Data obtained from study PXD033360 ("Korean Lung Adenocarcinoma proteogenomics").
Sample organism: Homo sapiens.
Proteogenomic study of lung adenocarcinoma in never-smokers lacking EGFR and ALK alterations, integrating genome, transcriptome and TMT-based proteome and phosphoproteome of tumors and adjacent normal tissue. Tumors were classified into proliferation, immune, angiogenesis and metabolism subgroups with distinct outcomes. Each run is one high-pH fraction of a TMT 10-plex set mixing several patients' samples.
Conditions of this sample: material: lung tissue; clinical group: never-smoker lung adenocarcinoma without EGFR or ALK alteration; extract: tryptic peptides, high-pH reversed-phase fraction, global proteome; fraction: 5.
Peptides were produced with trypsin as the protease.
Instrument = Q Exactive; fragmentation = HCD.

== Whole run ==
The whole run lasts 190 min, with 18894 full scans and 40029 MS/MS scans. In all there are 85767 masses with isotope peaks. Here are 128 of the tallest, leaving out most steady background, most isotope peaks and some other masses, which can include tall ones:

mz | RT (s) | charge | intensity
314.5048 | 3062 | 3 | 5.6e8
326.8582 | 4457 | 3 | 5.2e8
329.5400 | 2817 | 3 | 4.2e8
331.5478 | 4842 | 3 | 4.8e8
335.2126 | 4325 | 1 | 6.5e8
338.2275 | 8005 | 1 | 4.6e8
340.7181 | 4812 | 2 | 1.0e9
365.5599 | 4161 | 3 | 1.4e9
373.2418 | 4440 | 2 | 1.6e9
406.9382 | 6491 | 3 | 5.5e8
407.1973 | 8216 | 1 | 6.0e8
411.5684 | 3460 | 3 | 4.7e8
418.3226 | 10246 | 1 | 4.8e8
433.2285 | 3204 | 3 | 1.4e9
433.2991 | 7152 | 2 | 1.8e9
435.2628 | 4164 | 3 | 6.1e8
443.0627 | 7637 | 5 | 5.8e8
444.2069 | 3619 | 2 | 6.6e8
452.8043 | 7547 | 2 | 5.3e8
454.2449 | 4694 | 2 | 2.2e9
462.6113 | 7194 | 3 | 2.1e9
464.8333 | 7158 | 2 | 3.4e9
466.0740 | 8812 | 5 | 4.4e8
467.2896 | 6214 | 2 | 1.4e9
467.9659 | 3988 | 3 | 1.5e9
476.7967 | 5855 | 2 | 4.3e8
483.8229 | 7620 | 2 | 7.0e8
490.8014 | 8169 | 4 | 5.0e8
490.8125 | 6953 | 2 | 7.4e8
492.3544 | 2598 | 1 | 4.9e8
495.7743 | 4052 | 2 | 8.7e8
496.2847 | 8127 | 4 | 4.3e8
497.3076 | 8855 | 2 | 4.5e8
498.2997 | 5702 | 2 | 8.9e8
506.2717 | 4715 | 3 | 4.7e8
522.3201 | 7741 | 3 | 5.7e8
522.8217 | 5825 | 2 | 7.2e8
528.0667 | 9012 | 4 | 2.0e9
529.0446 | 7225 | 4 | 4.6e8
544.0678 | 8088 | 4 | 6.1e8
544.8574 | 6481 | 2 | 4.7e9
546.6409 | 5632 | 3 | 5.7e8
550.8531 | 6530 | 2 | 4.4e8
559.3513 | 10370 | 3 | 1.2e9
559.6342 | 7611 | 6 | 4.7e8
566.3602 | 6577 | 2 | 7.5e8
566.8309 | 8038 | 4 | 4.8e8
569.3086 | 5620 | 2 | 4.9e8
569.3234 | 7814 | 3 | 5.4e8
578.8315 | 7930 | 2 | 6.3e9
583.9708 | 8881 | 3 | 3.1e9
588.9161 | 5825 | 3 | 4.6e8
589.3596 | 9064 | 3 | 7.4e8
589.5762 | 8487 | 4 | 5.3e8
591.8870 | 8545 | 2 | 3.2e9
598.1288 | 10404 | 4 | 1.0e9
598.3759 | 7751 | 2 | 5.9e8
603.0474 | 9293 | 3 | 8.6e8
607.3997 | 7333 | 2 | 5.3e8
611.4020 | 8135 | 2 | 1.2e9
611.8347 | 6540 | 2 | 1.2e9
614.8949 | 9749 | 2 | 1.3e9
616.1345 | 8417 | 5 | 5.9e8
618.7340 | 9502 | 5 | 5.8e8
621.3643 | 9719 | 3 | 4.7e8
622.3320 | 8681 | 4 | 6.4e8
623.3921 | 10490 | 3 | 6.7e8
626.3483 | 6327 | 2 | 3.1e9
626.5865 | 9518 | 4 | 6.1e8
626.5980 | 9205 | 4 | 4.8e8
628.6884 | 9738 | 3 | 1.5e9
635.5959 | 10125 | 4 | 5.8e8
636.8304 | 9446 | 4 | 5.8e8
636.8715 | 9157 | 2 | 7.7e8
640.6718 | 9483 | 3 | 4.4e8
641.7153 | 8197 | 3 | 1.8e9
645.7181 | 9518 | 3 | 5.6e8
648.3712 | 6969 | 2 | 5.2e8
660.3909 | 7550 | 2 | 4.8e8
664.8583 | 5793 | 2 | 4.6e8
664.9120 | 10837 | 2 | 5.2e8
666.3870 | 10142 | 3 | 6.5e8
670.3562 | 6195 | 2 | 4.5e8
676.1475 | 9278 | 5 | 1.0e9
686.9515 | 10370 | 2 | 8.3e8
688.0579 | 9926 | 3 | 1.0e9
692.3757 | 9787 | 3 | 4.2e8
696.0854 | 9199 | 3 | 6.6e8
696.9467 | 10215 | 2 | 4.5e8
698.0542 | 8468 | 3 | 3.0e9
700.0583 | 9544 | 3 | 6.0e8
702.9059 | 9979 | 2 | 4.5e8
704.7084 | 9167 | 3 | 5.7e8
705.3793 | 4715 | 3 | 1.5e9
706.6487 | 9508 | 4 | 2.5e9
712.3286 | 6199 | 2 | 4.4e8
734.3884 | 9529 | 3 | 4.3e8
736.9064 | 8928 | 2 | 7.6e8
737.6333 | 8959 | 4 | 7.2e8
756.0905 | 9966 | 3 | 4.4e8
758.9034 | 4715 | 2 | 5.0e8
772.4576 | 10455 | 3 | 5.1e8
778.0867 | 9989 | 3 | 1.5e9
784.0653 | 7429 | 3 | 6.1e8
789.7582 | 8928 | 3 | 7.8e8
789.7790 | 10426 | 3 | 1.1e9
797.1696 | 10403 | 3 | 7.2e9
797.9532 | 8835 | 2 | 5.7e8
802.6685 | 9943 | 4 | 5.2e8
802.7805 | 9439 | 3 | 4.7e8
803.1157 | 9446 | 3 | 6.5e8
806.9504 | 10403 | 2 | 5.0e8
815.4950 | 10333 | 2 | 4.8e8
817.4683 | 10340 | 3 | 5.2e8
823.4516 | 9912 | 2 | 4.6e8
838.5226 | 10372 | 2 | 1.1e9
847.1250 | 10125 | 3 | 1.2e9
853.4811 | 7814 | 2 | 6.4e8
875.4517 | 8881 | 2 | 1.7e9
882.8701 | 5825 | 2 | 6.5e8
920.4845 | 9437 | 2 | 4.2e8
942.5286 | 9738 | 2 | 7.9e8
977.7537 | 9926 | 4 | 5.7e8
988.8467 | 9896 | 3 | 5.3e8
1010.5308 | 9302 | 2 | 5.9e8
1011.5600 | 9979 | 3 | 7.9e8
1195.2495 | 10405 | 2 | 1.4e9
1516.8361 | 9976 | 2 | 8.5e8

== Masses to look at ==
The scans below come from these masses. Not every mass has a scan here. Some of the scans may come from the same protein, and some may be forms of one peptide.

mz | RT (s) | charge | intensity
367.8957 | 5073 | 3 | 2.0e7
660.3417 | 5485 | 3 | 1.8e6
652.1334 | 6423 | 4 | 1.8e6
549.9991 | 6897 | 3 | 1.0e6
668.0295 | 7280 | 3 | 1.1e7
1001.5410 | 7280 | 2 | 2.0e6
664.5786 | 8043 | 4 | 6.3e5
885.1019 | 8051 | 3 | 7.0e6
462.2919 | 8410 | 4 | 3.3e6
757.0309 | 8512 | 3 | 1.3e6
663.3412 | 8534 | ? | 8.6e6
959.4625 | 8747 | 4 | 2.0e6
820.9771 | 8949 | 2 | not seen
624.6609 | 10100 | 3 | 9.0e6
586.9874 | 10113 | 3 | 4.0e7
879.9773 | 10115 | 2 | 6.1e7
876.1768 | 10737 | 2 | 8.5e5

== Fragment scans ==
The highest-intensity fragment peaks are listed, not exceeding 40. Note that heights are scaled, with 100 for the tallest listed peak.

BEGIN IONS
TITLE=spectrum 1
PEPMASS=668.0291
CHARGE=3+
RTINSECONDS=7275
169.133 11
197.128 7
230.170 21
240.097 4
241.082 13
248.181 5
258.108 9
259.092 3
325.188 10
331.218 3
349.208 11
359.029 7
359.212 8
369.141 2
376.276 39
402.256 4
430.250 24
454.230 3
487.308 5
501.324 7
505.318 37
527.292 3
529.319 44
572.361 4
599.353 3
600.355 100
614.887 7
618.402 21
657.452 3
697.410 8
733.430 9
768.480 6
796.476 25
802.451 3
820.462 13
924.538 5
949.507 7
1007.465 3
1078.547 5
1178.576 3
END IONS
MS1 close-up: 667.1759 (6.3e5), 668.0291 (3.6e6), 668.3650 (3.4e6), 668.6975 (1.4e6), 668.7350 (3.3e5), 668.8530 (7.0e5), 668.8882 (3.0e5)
Fragment ions:
  376.276 y1
  505.318 y2
  618.402 y3
  733.430 y4
  820.462 y5
  949.507 y6
  1078.547 y7
  359.212 b1
  430.250 b2
  529.319 b3
  600.355 b4
  697.410 b5
  796.476 b6
  924.538 b7
  487.308 y2-H2O
  802.451 y5-H2O
  331.218 a1
  402.256 a2
  501.324 a3
  572.361 a4
  768.480 a6
  169.133 int(PV-CO)
  197.128 int(PV)
  240.097 int(QE-H2O)
  241.082 int(EE-H2O)
  258.108 int(QE)
  259.092 int(EE)
  325.188 int(PVQ)
  454.230 int(PVQE)
  230.170 intact tag
Likeliest peptide: (+229.16)-EAVAPVQEESDLEK(+229.16), probability 99%
Protein: Cytoplasmic dynein 1 intermediate chain 2 (DYNC1I2, Q13409)

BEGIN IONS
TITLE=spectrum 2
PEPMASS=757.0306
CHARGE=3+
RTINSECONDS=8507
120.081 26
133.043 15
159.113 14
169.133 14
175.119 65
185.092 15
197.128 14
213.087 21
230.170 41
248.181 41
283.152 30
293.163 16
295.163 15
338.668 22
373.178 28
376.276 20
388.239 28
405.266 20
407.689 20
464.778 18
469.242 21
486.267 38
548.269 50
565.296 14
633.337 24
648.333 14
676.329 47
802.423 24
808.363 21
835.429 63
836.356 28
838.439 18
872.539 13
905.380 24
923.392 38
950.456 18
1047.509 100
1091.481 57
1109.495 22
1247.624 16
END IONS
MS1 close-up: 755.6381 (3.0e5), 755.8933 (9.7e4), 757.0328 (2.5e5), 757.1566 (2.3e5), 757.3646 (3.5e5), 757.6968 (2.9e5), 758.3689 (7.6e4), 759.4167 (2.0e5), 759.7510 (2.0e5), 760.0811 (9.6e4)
Fragment ions:
  175.119 y1
  486.267 y4
  633.337 y5
  835.429 y7
  950.456 y8
  1047.509 y9
  1247.624 y11
  388.239 b2
  548.269 b3
  676.329 b4
  836.356 b5
  923.392 b6
  1109.495 b8
  469.242 y4-NH3
  905.380 b6-H2O
  1091.481 b8-H2O
  648.333 a4
  808.363 a5
  169.133 int(PV-CO)
  185.092 int(PD-CO)
  197.128 int(PV)
  213.087 int(PD)
  120.081 immonium F
  133.043 immonium C(cam)
  230.170 intact tag
Likeliest peptide: (+229.16)-GTC(+57.02)QC(+57.02)SVSLPDTTFPVDR, probability 99%
Protein: Olfactomedin-4 (OLFM4, Q6UX06)

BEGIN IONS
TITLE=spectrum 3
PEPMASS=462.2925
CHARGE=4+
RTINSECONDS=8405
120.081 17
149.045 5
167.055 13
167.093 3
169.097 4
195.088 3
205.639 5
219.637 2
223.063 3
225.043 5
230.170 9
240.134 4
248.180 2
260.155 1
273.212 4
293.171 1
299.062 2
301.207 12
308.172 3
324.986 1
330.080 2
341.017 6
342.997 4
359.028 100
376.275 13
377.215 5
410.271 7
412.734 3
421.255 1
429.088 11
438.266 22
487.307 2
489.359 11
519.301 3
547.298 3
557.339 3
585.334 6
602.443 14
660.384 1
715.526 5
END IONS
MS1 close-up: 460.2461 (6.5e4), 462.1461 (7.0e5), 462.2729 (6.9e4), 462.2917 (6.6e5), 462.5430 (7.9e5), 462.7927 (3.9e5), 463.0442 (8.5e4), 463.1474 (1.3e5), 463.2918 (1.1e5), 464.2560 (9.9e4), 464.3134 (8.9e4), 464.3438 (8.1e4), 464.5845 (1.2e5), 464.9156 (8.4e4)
Fragment ions:
  376.275 y1
  489.359 y2
  602.443 y3
  715.526 y4
  301.207 b1
  438.266 b2
  219.637 b2^2
  585.334 b3
  293.171 b3^2
  377.215 b5^2
  412.734 b6^2
  273.212 a1
  410.271 a2
  557.339 a3
  240.134 int(PAA)
  308.172 int(LGH)
  421.255 int(LGHI)
  547.298 int(PAALGH)
  120.081 immonium F
  230.170 intact tag
Likeliest peptide: (+229.16)-AHFPAALGHILIK(+229.16), probability 99%
Protein: Membrane-associated phosphatidylinositol transfer protein 3 (PITPNM3, Q9BZ71)

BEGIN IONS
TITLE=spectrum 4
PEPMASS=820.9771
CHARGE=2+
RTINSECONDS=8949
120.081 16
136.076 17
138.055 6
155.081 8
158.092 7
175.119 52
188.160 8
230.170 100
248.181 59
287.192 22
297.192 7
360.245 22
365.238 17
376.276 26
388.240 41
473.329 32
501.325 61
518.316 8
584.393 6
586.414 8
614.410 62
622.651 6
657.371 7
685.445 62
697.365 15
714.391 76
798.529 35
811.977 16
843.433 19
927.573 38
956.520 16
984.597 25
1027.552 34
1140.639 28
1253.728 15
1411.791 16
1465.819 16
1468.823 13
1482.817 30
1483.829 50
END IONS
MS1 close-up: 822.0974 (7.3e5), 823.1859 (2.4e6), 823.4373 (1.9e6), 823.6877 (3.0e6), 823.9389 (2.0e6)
Fragment ions:
  175.119 y1
  657.371 y6
  714.391 y7
  843.433 y8
  956.520 y9
  1027.552 y10
  1140.639 y11
  1253.728 y12
  287.192 b1
  388.240 b2
  501.325 b3
  614.410 b4
  685.445 b5
  798.529 b6
  927.573 b7
  984.597 b8
  158.092 y1-NH3
  697.365 y7-NH3
  360.245 a2
  473.329 a3
  586.414 a4
  811.977 parent-H2O^2
  155.081 int(GP)
  230.170 intact tag
Likeliest peptide: (+229.16)-GTLLALEGPGLSQR, probability 99%
Protein: Thrombospondin-2 (THBS2, P35442)

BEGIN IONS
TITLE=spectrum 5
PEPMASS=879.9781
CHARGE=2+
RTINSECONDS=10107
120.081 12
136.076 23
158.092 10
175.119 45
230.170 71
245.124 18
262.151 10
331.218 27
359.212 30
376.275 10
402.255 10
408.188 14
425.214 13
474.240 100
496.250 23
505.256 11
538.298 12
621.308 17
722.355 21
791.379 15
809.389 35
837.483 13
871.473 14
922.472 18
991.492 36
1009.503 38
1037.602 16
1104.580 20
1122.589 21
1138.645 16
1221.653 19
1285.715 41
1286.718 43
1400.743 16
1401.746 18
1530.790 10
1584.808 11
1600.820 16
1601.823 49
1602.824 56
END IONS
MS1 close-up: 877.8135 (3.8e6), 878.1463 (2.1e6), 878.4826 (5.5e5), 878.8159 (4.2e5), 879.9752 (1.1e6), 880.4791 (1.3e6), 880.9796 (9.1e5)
Fragment ions:
  175.119 y1
  262.151 y2
  425.214 y3
  538.298 y4
  837.483 y7
  1037.602 y9
  1138.645 y10
  1285.715 y11
  1400.743 y12
  359.212 b1
  474.240 b2
  621.308 b3
  722.355 b4
  809.389 b5
  922.472 b6
  1009.503 b7
  1122.589 b8
  1221.653 b9
  158.092 y1-NH3
  245.124 y2-NH3
  408.188 y3-NH3
  791.379 b5-H2O
  991.492 b7-H2O
  1104.580 b8-H2O
  331.218 a1
  120.081 immonium F
  136.076 immonium Y
  230.170 intact tag
  1286.718 y11 13C
  1401.746 y12 13C
Likeliest peptide: (+229.16)-EDFTSLSLVLYSR, probability 99%
Protein: Vitamin D-binding protein (GC, P02774)

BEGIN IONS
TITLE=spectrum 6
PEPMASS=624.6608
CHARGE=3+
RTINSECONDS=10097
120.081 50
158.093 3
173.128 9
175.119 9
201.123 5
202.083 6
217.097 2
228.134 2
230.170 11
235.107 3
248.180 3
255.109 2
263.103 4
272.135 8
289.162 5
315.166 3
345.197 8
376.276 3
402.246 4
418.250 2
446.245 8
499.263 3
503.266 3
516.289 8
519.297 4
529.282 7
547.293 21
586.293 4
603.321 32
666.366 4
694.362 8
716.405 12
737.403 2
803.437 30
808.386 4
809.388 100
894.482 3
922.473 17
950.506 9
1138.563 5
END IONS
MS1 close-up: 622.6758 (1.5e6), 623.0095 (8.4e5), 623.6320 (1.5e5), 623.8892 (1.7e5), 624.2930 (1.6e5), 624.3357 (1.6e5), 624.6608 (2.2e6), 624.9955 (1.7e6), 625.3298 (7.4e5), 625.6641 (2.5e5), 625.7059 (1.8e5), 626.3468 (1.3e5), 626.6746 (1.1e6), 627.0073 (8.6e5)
Fragment ions:
  175.119 y1
  289.162 y2
  402.246 y3
  516.289 y4
  603.321 y5
  716.405 y6
  803.437 y7
  950.506 y8
  345.197 b1
  446.245 b2
  547.293 b3
  694.362 b4
  809.388 b5
  922.473 b6
  158.093 y1-NH3
  272.135 y2-NH3
  499.263 y4-NH3
  586.293 y5-NH3
  529.282 b3-H2O
  1138.563 b8-H2O
  418.250 a2
  519.297 a3
  666.366 a4
  894.482 a6
  173.128 int(SI-CO)
  201.123 int(SI)
  202.083 int(SN)
  217.097 int(FS-H2O)
  228.134 int(NI)
  235.107 int(FS)
  263.103 int(FD)
  315.166 int(ISN)
  120.081 immonium F
  230.170 intact tag
Likeliest peptide: (+229.16)-DTTFDLFSISNINR, probability 99%
Protein: Thrombospondin-2 (THBS2, P35442)

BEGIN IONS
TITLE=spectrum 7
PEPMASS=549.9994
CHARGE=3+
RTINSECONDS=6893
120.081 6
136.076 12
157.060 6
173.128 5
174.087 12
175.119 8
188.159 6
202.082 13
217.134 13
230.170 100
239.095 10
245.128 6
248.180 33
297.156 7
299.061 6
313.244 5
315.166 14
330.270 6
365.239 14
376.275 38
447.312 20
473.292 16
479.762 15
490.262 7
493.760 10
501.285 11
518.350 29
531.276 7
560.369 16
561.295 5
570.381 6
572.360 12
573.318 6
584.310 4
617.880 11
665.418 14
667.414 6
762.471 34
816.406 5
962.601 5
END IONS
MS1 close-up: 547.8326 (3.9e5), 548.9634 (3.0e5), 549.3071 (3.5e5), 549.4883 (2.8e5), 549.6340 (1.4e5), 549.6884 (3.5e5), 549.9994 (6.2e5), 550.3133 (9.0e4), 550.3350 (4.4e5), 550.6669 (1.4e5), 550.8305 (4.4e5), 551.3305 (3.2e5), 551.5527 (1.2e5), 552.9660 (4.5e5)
Fragment ions:
  376.275 y1
  447.312 y2
  518.350 y3
  665.418 y4
  762.471 y5
  560.369 y6^2
  617.880 y7^2
  667.414 y8^2
  202.082 b2
  315.166 b3
  297.156 b3-H2O
  174.087 a2
  572.360 int(VDK(+229.16))
  120.081 immonium F
  230.170 intact tag
Likeliest peptide: NSLVDK(+229.16)PFAAK(+229.16), probability 99%
Protein: Four and a half LIM domains protein 2 (FHL2, Q14192)

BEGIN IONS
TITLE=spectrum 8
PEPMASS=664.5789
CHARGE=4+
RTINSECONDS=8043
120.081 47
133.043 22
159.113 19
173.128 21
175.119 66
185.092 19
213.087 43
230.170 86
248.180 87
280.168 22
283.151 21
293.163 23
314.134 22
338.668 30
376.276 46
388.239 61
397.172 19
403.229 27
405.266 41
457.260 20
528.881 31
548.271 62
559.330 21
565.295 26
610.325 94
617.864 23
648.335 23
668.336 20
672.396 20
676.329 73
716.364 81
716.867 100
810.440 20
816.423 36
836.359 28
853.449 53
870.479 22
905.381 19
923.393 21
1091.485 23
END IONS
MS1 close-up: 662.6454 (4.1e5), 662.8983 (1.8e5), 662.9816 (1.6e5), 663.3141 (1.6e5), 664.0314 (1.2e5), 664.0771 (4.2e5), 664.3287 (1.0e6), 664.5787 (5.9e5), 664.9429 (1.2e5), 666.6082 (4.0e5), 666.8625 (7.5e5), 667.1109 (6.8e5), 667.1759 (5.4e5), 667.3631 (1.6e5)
Fragment ions:
  175.119 y1
  403.229 y3
  559.330 y4
  280.168 y4^2
  870.479 y7
  610.325 y10^2
  716.364 y12^2
  816.423 y14^2
  388.239 b2
  548.271 b3
  676.329 b4
  836.359 b5
  923.393 b6
  853.449 y7-NH3
  905.381 b6-H2O
  1091.485 b8-H2O
  648.335 a4
  185.092 int(PD-CO)
  213.087 int(PD)
  314.134 int(PDT)
  120.081 immonium F
  133.043 immonium C(cam)
  230.170 intact tag
  716.867 y12^2 13C
Likeliest peptide: (+229.16)-GTC(+57.02)QC(+57.02)SVSLPDTTFPVDRVER picked at isotope +2, probability 99%
Protein: Olfactomedin-4 (OLFM4, Q6UX06)

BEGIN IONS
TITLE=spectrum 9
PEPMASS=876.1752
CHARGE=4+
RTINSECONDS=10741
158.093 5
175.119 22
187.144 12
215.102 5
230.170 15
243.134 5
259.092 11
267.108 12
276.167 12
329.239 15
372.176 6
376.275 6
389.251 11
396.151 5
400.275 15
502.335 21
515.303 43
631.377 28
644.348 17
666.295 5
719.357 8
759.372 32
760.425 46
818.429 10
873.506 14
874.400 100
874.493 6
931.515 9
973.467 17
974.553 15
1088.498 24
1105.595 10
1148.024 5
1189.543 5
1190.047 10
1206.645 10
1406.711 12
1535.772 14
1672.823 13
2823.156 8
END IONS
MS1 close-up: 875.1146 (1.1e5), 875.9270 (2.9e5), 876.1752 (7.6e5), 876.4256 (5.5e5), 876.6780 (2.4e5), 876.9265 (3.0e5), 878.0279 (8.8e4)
Fragment ions:
  175.119 y1
  276.167 y2
  389.251 y3
  502.335 y4
  631.377 y5
  760.425 y6
  873.506 y7
  974.553 y8
  1105.595 y9
  1206.645 y10
  1406.711 y12
  1535.772 y13
  1672.823 y14
  329.239 b1
  400.275 b2
  515.303 b3
  644.348 b4
  759.372 b5
  874.400 b6
  973.467 b7
  1088.498 b8
  1148.024 b19^2
  158.093 y1-NH3
  1189.543 b20-H2O^2
  1190.047 b20-NH3^2
  215.102 int(DV)
  243.134 int(IE)
  259.092 int(EE)
  267.108 int(HE)
  372.176 int(IEE)
  396.151 int(HEE)
  230.170 intact tag
Likeliest peptide: (+229.16)-VADEDDVDNEEAALLHEEATMTIEELLTR picked at isotope +1, probability 99%
Protein: Protein phosphatase 1G (PPM1G, O15355)

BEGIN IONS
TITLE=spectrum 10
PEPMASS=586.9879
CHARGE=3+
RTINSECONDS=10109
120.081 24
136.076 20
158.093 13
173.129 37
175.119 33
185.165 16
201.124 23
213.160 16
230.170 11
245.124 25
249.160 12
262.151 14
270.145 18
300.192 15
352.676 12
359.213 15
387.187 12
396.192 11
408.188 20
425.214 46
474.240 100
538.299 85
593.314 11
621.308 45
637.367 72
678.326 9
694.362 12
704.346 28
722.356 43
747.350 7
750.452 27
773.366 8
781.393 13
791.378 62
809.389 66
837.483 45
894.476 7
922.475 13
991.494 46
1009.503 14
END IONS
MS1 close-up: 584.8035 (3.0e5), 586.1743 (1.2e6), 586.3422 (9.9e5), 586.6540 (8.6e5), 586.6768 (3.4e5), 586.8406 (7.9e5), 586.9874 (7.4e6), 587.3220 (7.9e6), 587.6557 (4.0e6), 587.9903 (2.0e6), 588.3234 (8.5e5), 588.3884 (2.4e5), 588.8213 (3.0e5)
The same neutral mass as scan 5, at another charge and at about the same time. Recurring here: that scan's b5, b6, b7, y1, y2, y3, y4 and y7.
Fragment ions:
  175.119 y1
  262.151 y2
  425.214 y3
  538.299 y4
  637.367 y5
  750.452 y6
  837.483 y7
  359.213 b1
  474.240 b2
  621.308 b3
  722.356 b4
  809.389 b5
  922.475 b6
  1009.503 b7
  158.093 y1-NH3
  245.124 y2-NH3
  408.188 y3-NH3
  704.346 b4-H2O
  791.378 b5-H2O
  991.494 b7-H2O
  593.314 a3
  694.362 a4
  781.393 a5
  894.476 a6
  173.129 int(SL-CO)
  185.165 int(LV-CO)
  201.124 int(SL)
  213.160 int(LV)
  300.192 int(SLV)
  120.081 immonium F
  136.076 immonium Y
  230.170 intact tag
Likeliest peptide: (+229.16)-EDFTSLSLVLYSR, probability 99%
Protein: Vitamin D-binding protein (GC, P02774)

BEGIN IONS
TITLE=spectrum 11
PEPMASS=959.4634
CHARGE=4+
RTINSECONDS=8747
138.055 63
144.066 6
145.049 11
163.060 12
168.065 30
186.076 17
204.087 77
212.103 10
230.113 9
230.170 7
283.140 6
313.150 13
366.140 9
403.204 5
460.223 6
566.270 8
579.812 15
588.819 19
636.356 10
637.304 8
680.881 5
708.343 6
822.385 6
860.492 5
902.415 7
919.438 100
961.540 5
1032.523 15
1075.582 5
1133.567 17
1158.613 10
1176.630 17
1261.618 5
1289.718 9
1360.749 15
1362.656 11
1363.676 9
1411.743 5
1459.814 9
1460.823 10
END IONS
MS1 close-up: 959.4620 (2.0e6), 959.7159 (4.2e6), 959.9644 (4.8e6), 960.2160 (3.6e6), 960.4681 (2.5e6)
Fragment ions: none
Likeliest peptide: not identified

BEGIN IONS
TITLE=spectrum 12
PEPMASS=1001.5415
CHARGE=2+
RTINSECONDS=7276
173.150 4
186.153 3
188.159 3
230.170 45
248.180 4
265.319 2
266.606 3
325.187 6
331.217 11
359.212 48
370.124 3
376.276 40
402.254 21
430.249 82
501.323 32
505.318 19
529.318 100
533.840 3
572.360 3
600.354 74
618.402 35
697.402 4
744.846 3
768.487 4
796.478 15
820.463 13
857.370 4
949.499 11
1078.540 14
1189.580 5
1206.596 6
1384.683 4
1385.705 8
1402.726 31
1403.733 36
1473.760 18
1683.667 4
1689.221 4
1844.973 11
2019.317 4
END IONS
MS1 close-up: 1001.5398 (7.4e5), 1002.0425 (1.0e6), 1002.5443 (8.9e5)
The same neutral mass as scan 1, in a different charge state and at about the same time. Shared peaks include that scan's b5, b6, y1, y2, y3, y5, y6 and y7.
Fragment ions:
  376.276 y1
  505.318 y2
  618.402 y3
  820.463 y5
  949.499 y6
  1078.540 y7
  1206.596 y8
  1402.726 y10
  1473.760 y11
  359.212 b1
  430.249 b2
  529.318 b3
  600.354 b4
  697.402 b5
  796.478 b6
  1384.683 b11
  1189.580 y8-NH3
  1385.705 y10-NH3
  331.217 a1
  402.254 a2
  501.323 a3
  572.360 a4
  325.187 int(PVQ)
  230.170 intact tag
  1403.733 y10 13C
Likeliest peptide: (+229.16)-EAVAPVQEESDLEK(+229.16), probability 99%
Protein: Cytoplasmic dynein 1 intermediate chain 2 (DYNC1I2, Q13409)

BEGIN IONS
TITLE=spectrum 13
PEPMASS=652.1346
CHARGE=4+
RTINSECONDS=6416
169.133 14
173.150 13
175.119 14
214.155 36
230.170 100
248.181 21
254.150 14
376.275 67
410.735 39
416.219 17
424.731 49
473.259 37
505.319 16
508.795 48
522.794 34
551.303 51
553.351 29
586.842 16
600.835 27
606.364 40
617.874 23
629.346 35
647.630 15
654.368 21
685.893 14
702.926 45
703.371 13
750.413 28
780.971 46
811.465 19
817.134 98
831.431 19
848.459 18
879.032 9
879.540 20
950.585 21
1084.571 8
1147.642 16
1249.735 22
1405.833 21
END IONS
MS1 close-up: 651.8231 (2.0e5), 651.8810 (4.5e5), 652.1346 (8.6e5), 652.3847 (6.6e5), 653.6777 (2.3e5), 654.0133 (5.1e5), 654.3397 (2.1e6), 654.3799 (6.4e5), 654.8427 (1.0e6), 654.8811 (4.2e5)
Fragment ions:
  376.275 y1
  505.319 y2
  553.351 y6^2
  617.874 y7^2
  702.926 y9^2
  780.971 y11^2
  879.032 y13^2
  848.459 b5
  424.731 b5^2
  473.259 b6^2
  522.794 b7^2
  551.303 b8^2
  600.835 b9^2
  629.346 b10^2
  685.893 b11^2
  750.413 b12^2
  703.371 b4-NH3
  831.431 b5-NH3
  416.219 b5-NH3^2
  1084.571 b8-NH3
  647.630 parent-NH3^4
  254.150 int(PVG)
  230.170 intact tag
  879.540 y13^2 13C
Likeliest peptide: (+229.16)-YRGNQPVGVGLEAAK(+229.16)TEK(+229.16) picked at isotope +1, probability 99%
Protein: Thrombospondin-2 (THBS2, P35442)

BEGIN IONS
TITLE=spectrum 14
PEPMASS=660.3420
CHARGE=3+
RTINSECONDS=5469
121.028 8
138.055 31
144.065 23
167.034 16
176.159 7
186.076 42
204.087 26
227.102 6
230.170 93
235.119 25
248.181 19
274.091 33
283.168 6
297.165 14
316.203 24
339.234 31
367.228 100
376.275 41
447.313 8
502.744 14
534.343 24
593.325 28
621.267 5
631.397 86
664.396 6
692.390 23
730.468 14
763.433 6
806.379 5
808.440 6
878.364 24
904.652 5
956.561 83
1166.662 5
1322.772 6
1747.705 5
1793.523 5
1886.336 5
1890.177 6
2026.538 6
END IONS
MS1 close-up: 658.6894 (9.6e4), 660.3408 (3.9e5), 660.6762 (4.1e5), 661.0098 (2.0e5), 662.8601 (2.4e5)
Fragment ions:
  376.275 y1
  447.313 y2
  534.343 y3
  631.397 y4
  316.203 y4^2
  730.468 y5
  956.561 y7
  367.228 b1
  593.325 b3
  297.165 b3^2
  692.390 b4
  339.234 a1
  664.396 a4
  138.055 ox HexNAc fragment
  144.065 ox HexNAc fragment
  186.076 ox HexNAc-H2O
  204.087 ox HexNAc
  274.091 ox NeuAc-H2O
  763.433 Y1^2
  1322.772 Y0
  227.102 int(PE)
  230.170 intact tag
Likeliest peptide: (+229.16)-HPEVPS(+656.23)AK(+229.16), probability 90%
Protein: Versican core protein (VCAN, P13611)

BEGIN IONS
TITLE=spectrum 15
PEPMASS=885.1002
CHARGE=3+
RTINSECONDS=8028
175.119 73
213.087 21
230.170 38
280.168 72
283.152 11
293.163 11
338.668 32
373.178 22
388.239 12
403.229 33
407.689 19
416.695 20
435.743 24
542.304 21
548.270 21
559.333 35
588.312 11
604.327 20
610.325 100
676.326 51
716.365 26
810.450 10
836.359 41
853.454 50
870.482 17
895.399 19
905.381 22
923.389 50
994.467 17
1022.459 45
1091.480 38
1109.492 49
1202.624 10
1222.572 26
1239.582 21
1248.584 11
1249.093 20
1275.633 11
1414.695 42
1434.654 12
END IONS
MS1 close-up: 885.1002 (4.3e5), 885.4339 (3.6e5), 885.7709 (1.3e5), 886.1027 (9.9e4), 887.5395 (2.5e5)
Against scan 2, the neutral mass is about 384.21 Da heavier. The peaks in common include scan 2's b2, b3, b4, b5, b6, b8 and y1. Shifted by that mass: scan 2's y4 to 870.482 (y7 here).
Fragment ions:
  175.119 y1
  403.229 y3
  559.333 y4
  280.168 y4^2
  870.482 y7
  435.743 y7^2
  610.325 y10^2
  716.365 y12^2
  388.239 b2
  548.270 b3
  676.326 b4
  836.359 b5
  923.389 b6
  1022.459 b7
  1109.492 b8
  1222.572 b9
  1434.654 b11
  542.304 y4-NH3
  853.454 y7-NH3
  1202.624 y10-NH3
  1414.695 y12-NH3
  905.381 b6-H2O
  1091.480 b8-H2O
  895.399 a6
  994.467 a7
  213.087 int(PD)
  230.170 intact tag
Likeliest peptide: (+229.16)-GTC(+57.02)QC(+57.02)SVSLPDTTFPVDRVER, probability 99%
Protein: Olfactomedin-4 (OLFM4, Q6UX06)

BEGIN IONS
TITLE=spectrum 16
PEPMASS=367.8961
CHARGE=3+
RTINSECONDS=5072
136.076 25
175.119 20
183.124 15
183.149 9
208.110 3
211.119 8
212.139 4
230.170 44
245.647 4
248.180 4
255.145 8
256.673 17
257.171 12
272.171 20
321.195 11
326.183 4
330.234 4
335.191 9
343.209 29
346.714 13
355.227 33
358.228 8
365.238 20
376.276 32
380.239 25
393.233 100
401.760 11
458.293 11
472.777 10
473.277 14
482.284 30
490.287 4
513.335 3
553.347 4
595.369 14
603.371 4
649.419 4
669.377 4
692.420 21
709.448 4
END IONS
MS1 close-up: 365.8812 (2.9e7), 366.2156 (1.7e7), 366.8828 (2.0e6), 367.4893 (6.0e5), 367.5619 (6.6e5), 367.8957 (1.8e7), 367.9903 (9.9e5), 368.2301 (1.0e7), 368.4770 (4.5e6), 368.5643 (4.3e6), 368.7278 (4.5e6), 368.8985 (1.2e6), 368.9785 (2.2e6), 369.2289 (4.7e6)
Fragment ions:
  175.119 y1
  272.171 y2
  343.209 y3
  709.448 y6
  355.227 y6^2
  393.233 b1
  490.287 b2
  603.371 b3
  380.239 b4^2
  255.145 y2-NH3
  326.183 y3-NH3
  482.284 y4-NH3
  595.369 y5-NH3
  692.420 y6-NH3
  346.714 y6-NH3^2
  365.238 a1
  136.076 immonium Y
  230.170 intact tag
Likeliest peptide: (+229.16)-YPIRAPR, probability 99%
Protein: Versican core protein (VCAN, P13611)

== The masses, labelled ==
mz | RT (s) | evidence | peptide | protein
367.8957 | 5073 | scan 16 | (+229.16)-YPIRAPR | VCAN
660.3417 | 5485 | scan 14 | (+229.16)-HPEVPS(+656.23)AK(+229.16) | VCAN
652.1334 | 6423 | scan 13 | (+229.16)-YRGNQPVGVGLEAAK(+229.16)TEK(+229.16) picked at isotope +1 | THBS2
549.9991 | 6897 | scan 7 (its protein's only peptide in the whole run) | NSLVDK(+229.16)PFAAK(+229.16) | FHL2 (rests on one peptide)
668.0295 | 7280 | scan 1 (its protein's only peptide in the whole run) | (+229.16)-EAVAPVQEESDLEK(+229.16) | DYNC1I2 (rests on one peptide)
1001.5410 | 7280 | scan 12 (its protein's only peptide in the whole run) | (+229.16)-EAVAPVQEESDLEK(+229.16) | DYNC1I2 (rests on one peptide)
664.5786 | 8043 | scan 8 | (+229.16)-GTC(+57.02)QC(+57.02)SVSLPDTTFPVDRVER picked at isotope +2 | OLFM4
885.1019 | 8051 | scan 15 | (+229.16)-GTC(+57.02)QC(+57.02)SVSLPDTTFPVDRVER | OLFM4
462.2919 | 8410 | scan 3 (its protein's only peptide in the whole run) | (+229.16)-AHFPAALGHILIK(+229.16) | PITPNM3 (rests on one peptide)
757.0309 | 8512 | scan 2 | (+229.16)-GTC(+57.02)QC(+57.02)SVSLPDTTFPVDR | OLFM4
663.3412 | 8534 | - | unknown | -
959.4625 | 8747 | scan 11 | unknown | -
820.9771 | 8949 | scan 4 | (+229.16)-GTLLALEGPGLSQR | THBS2
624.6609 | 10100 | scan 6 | (+229.16)-DTTFDLFSISNINR | THBS2
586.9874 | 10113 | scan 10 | (+229.16)-EDFTSLSLVLYSR | GC
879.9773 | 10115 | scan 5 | (+229.16)-EDFTSLSLVLYSR | GC
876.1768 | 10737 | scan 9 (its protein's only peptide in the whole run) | (+229.16)-VADEDDVDNEEAALLHEEATMTIEELLTR picked at isotope +1 | PPM1G (rests on one peptide)

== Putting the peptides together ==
- Scans 2, 8 and 15: 2 peptides of Olfactomedin-4 (OLFM4, Q6UX06). These scans cover residues 81-101 of its 510 residues.
- Scans 4, 6 and 13: 3 peptides of Thrombospondin-2 (THBS2, P35442). These scans cover residues 24-37, 98-111 and 626-643 of its 1172 residues.
- Scans 14 and 16: 2 peptides of Versican core protein (VCAN, P13611). These scans cover residues 208-214 and 2468-2475 of its 3396 residues.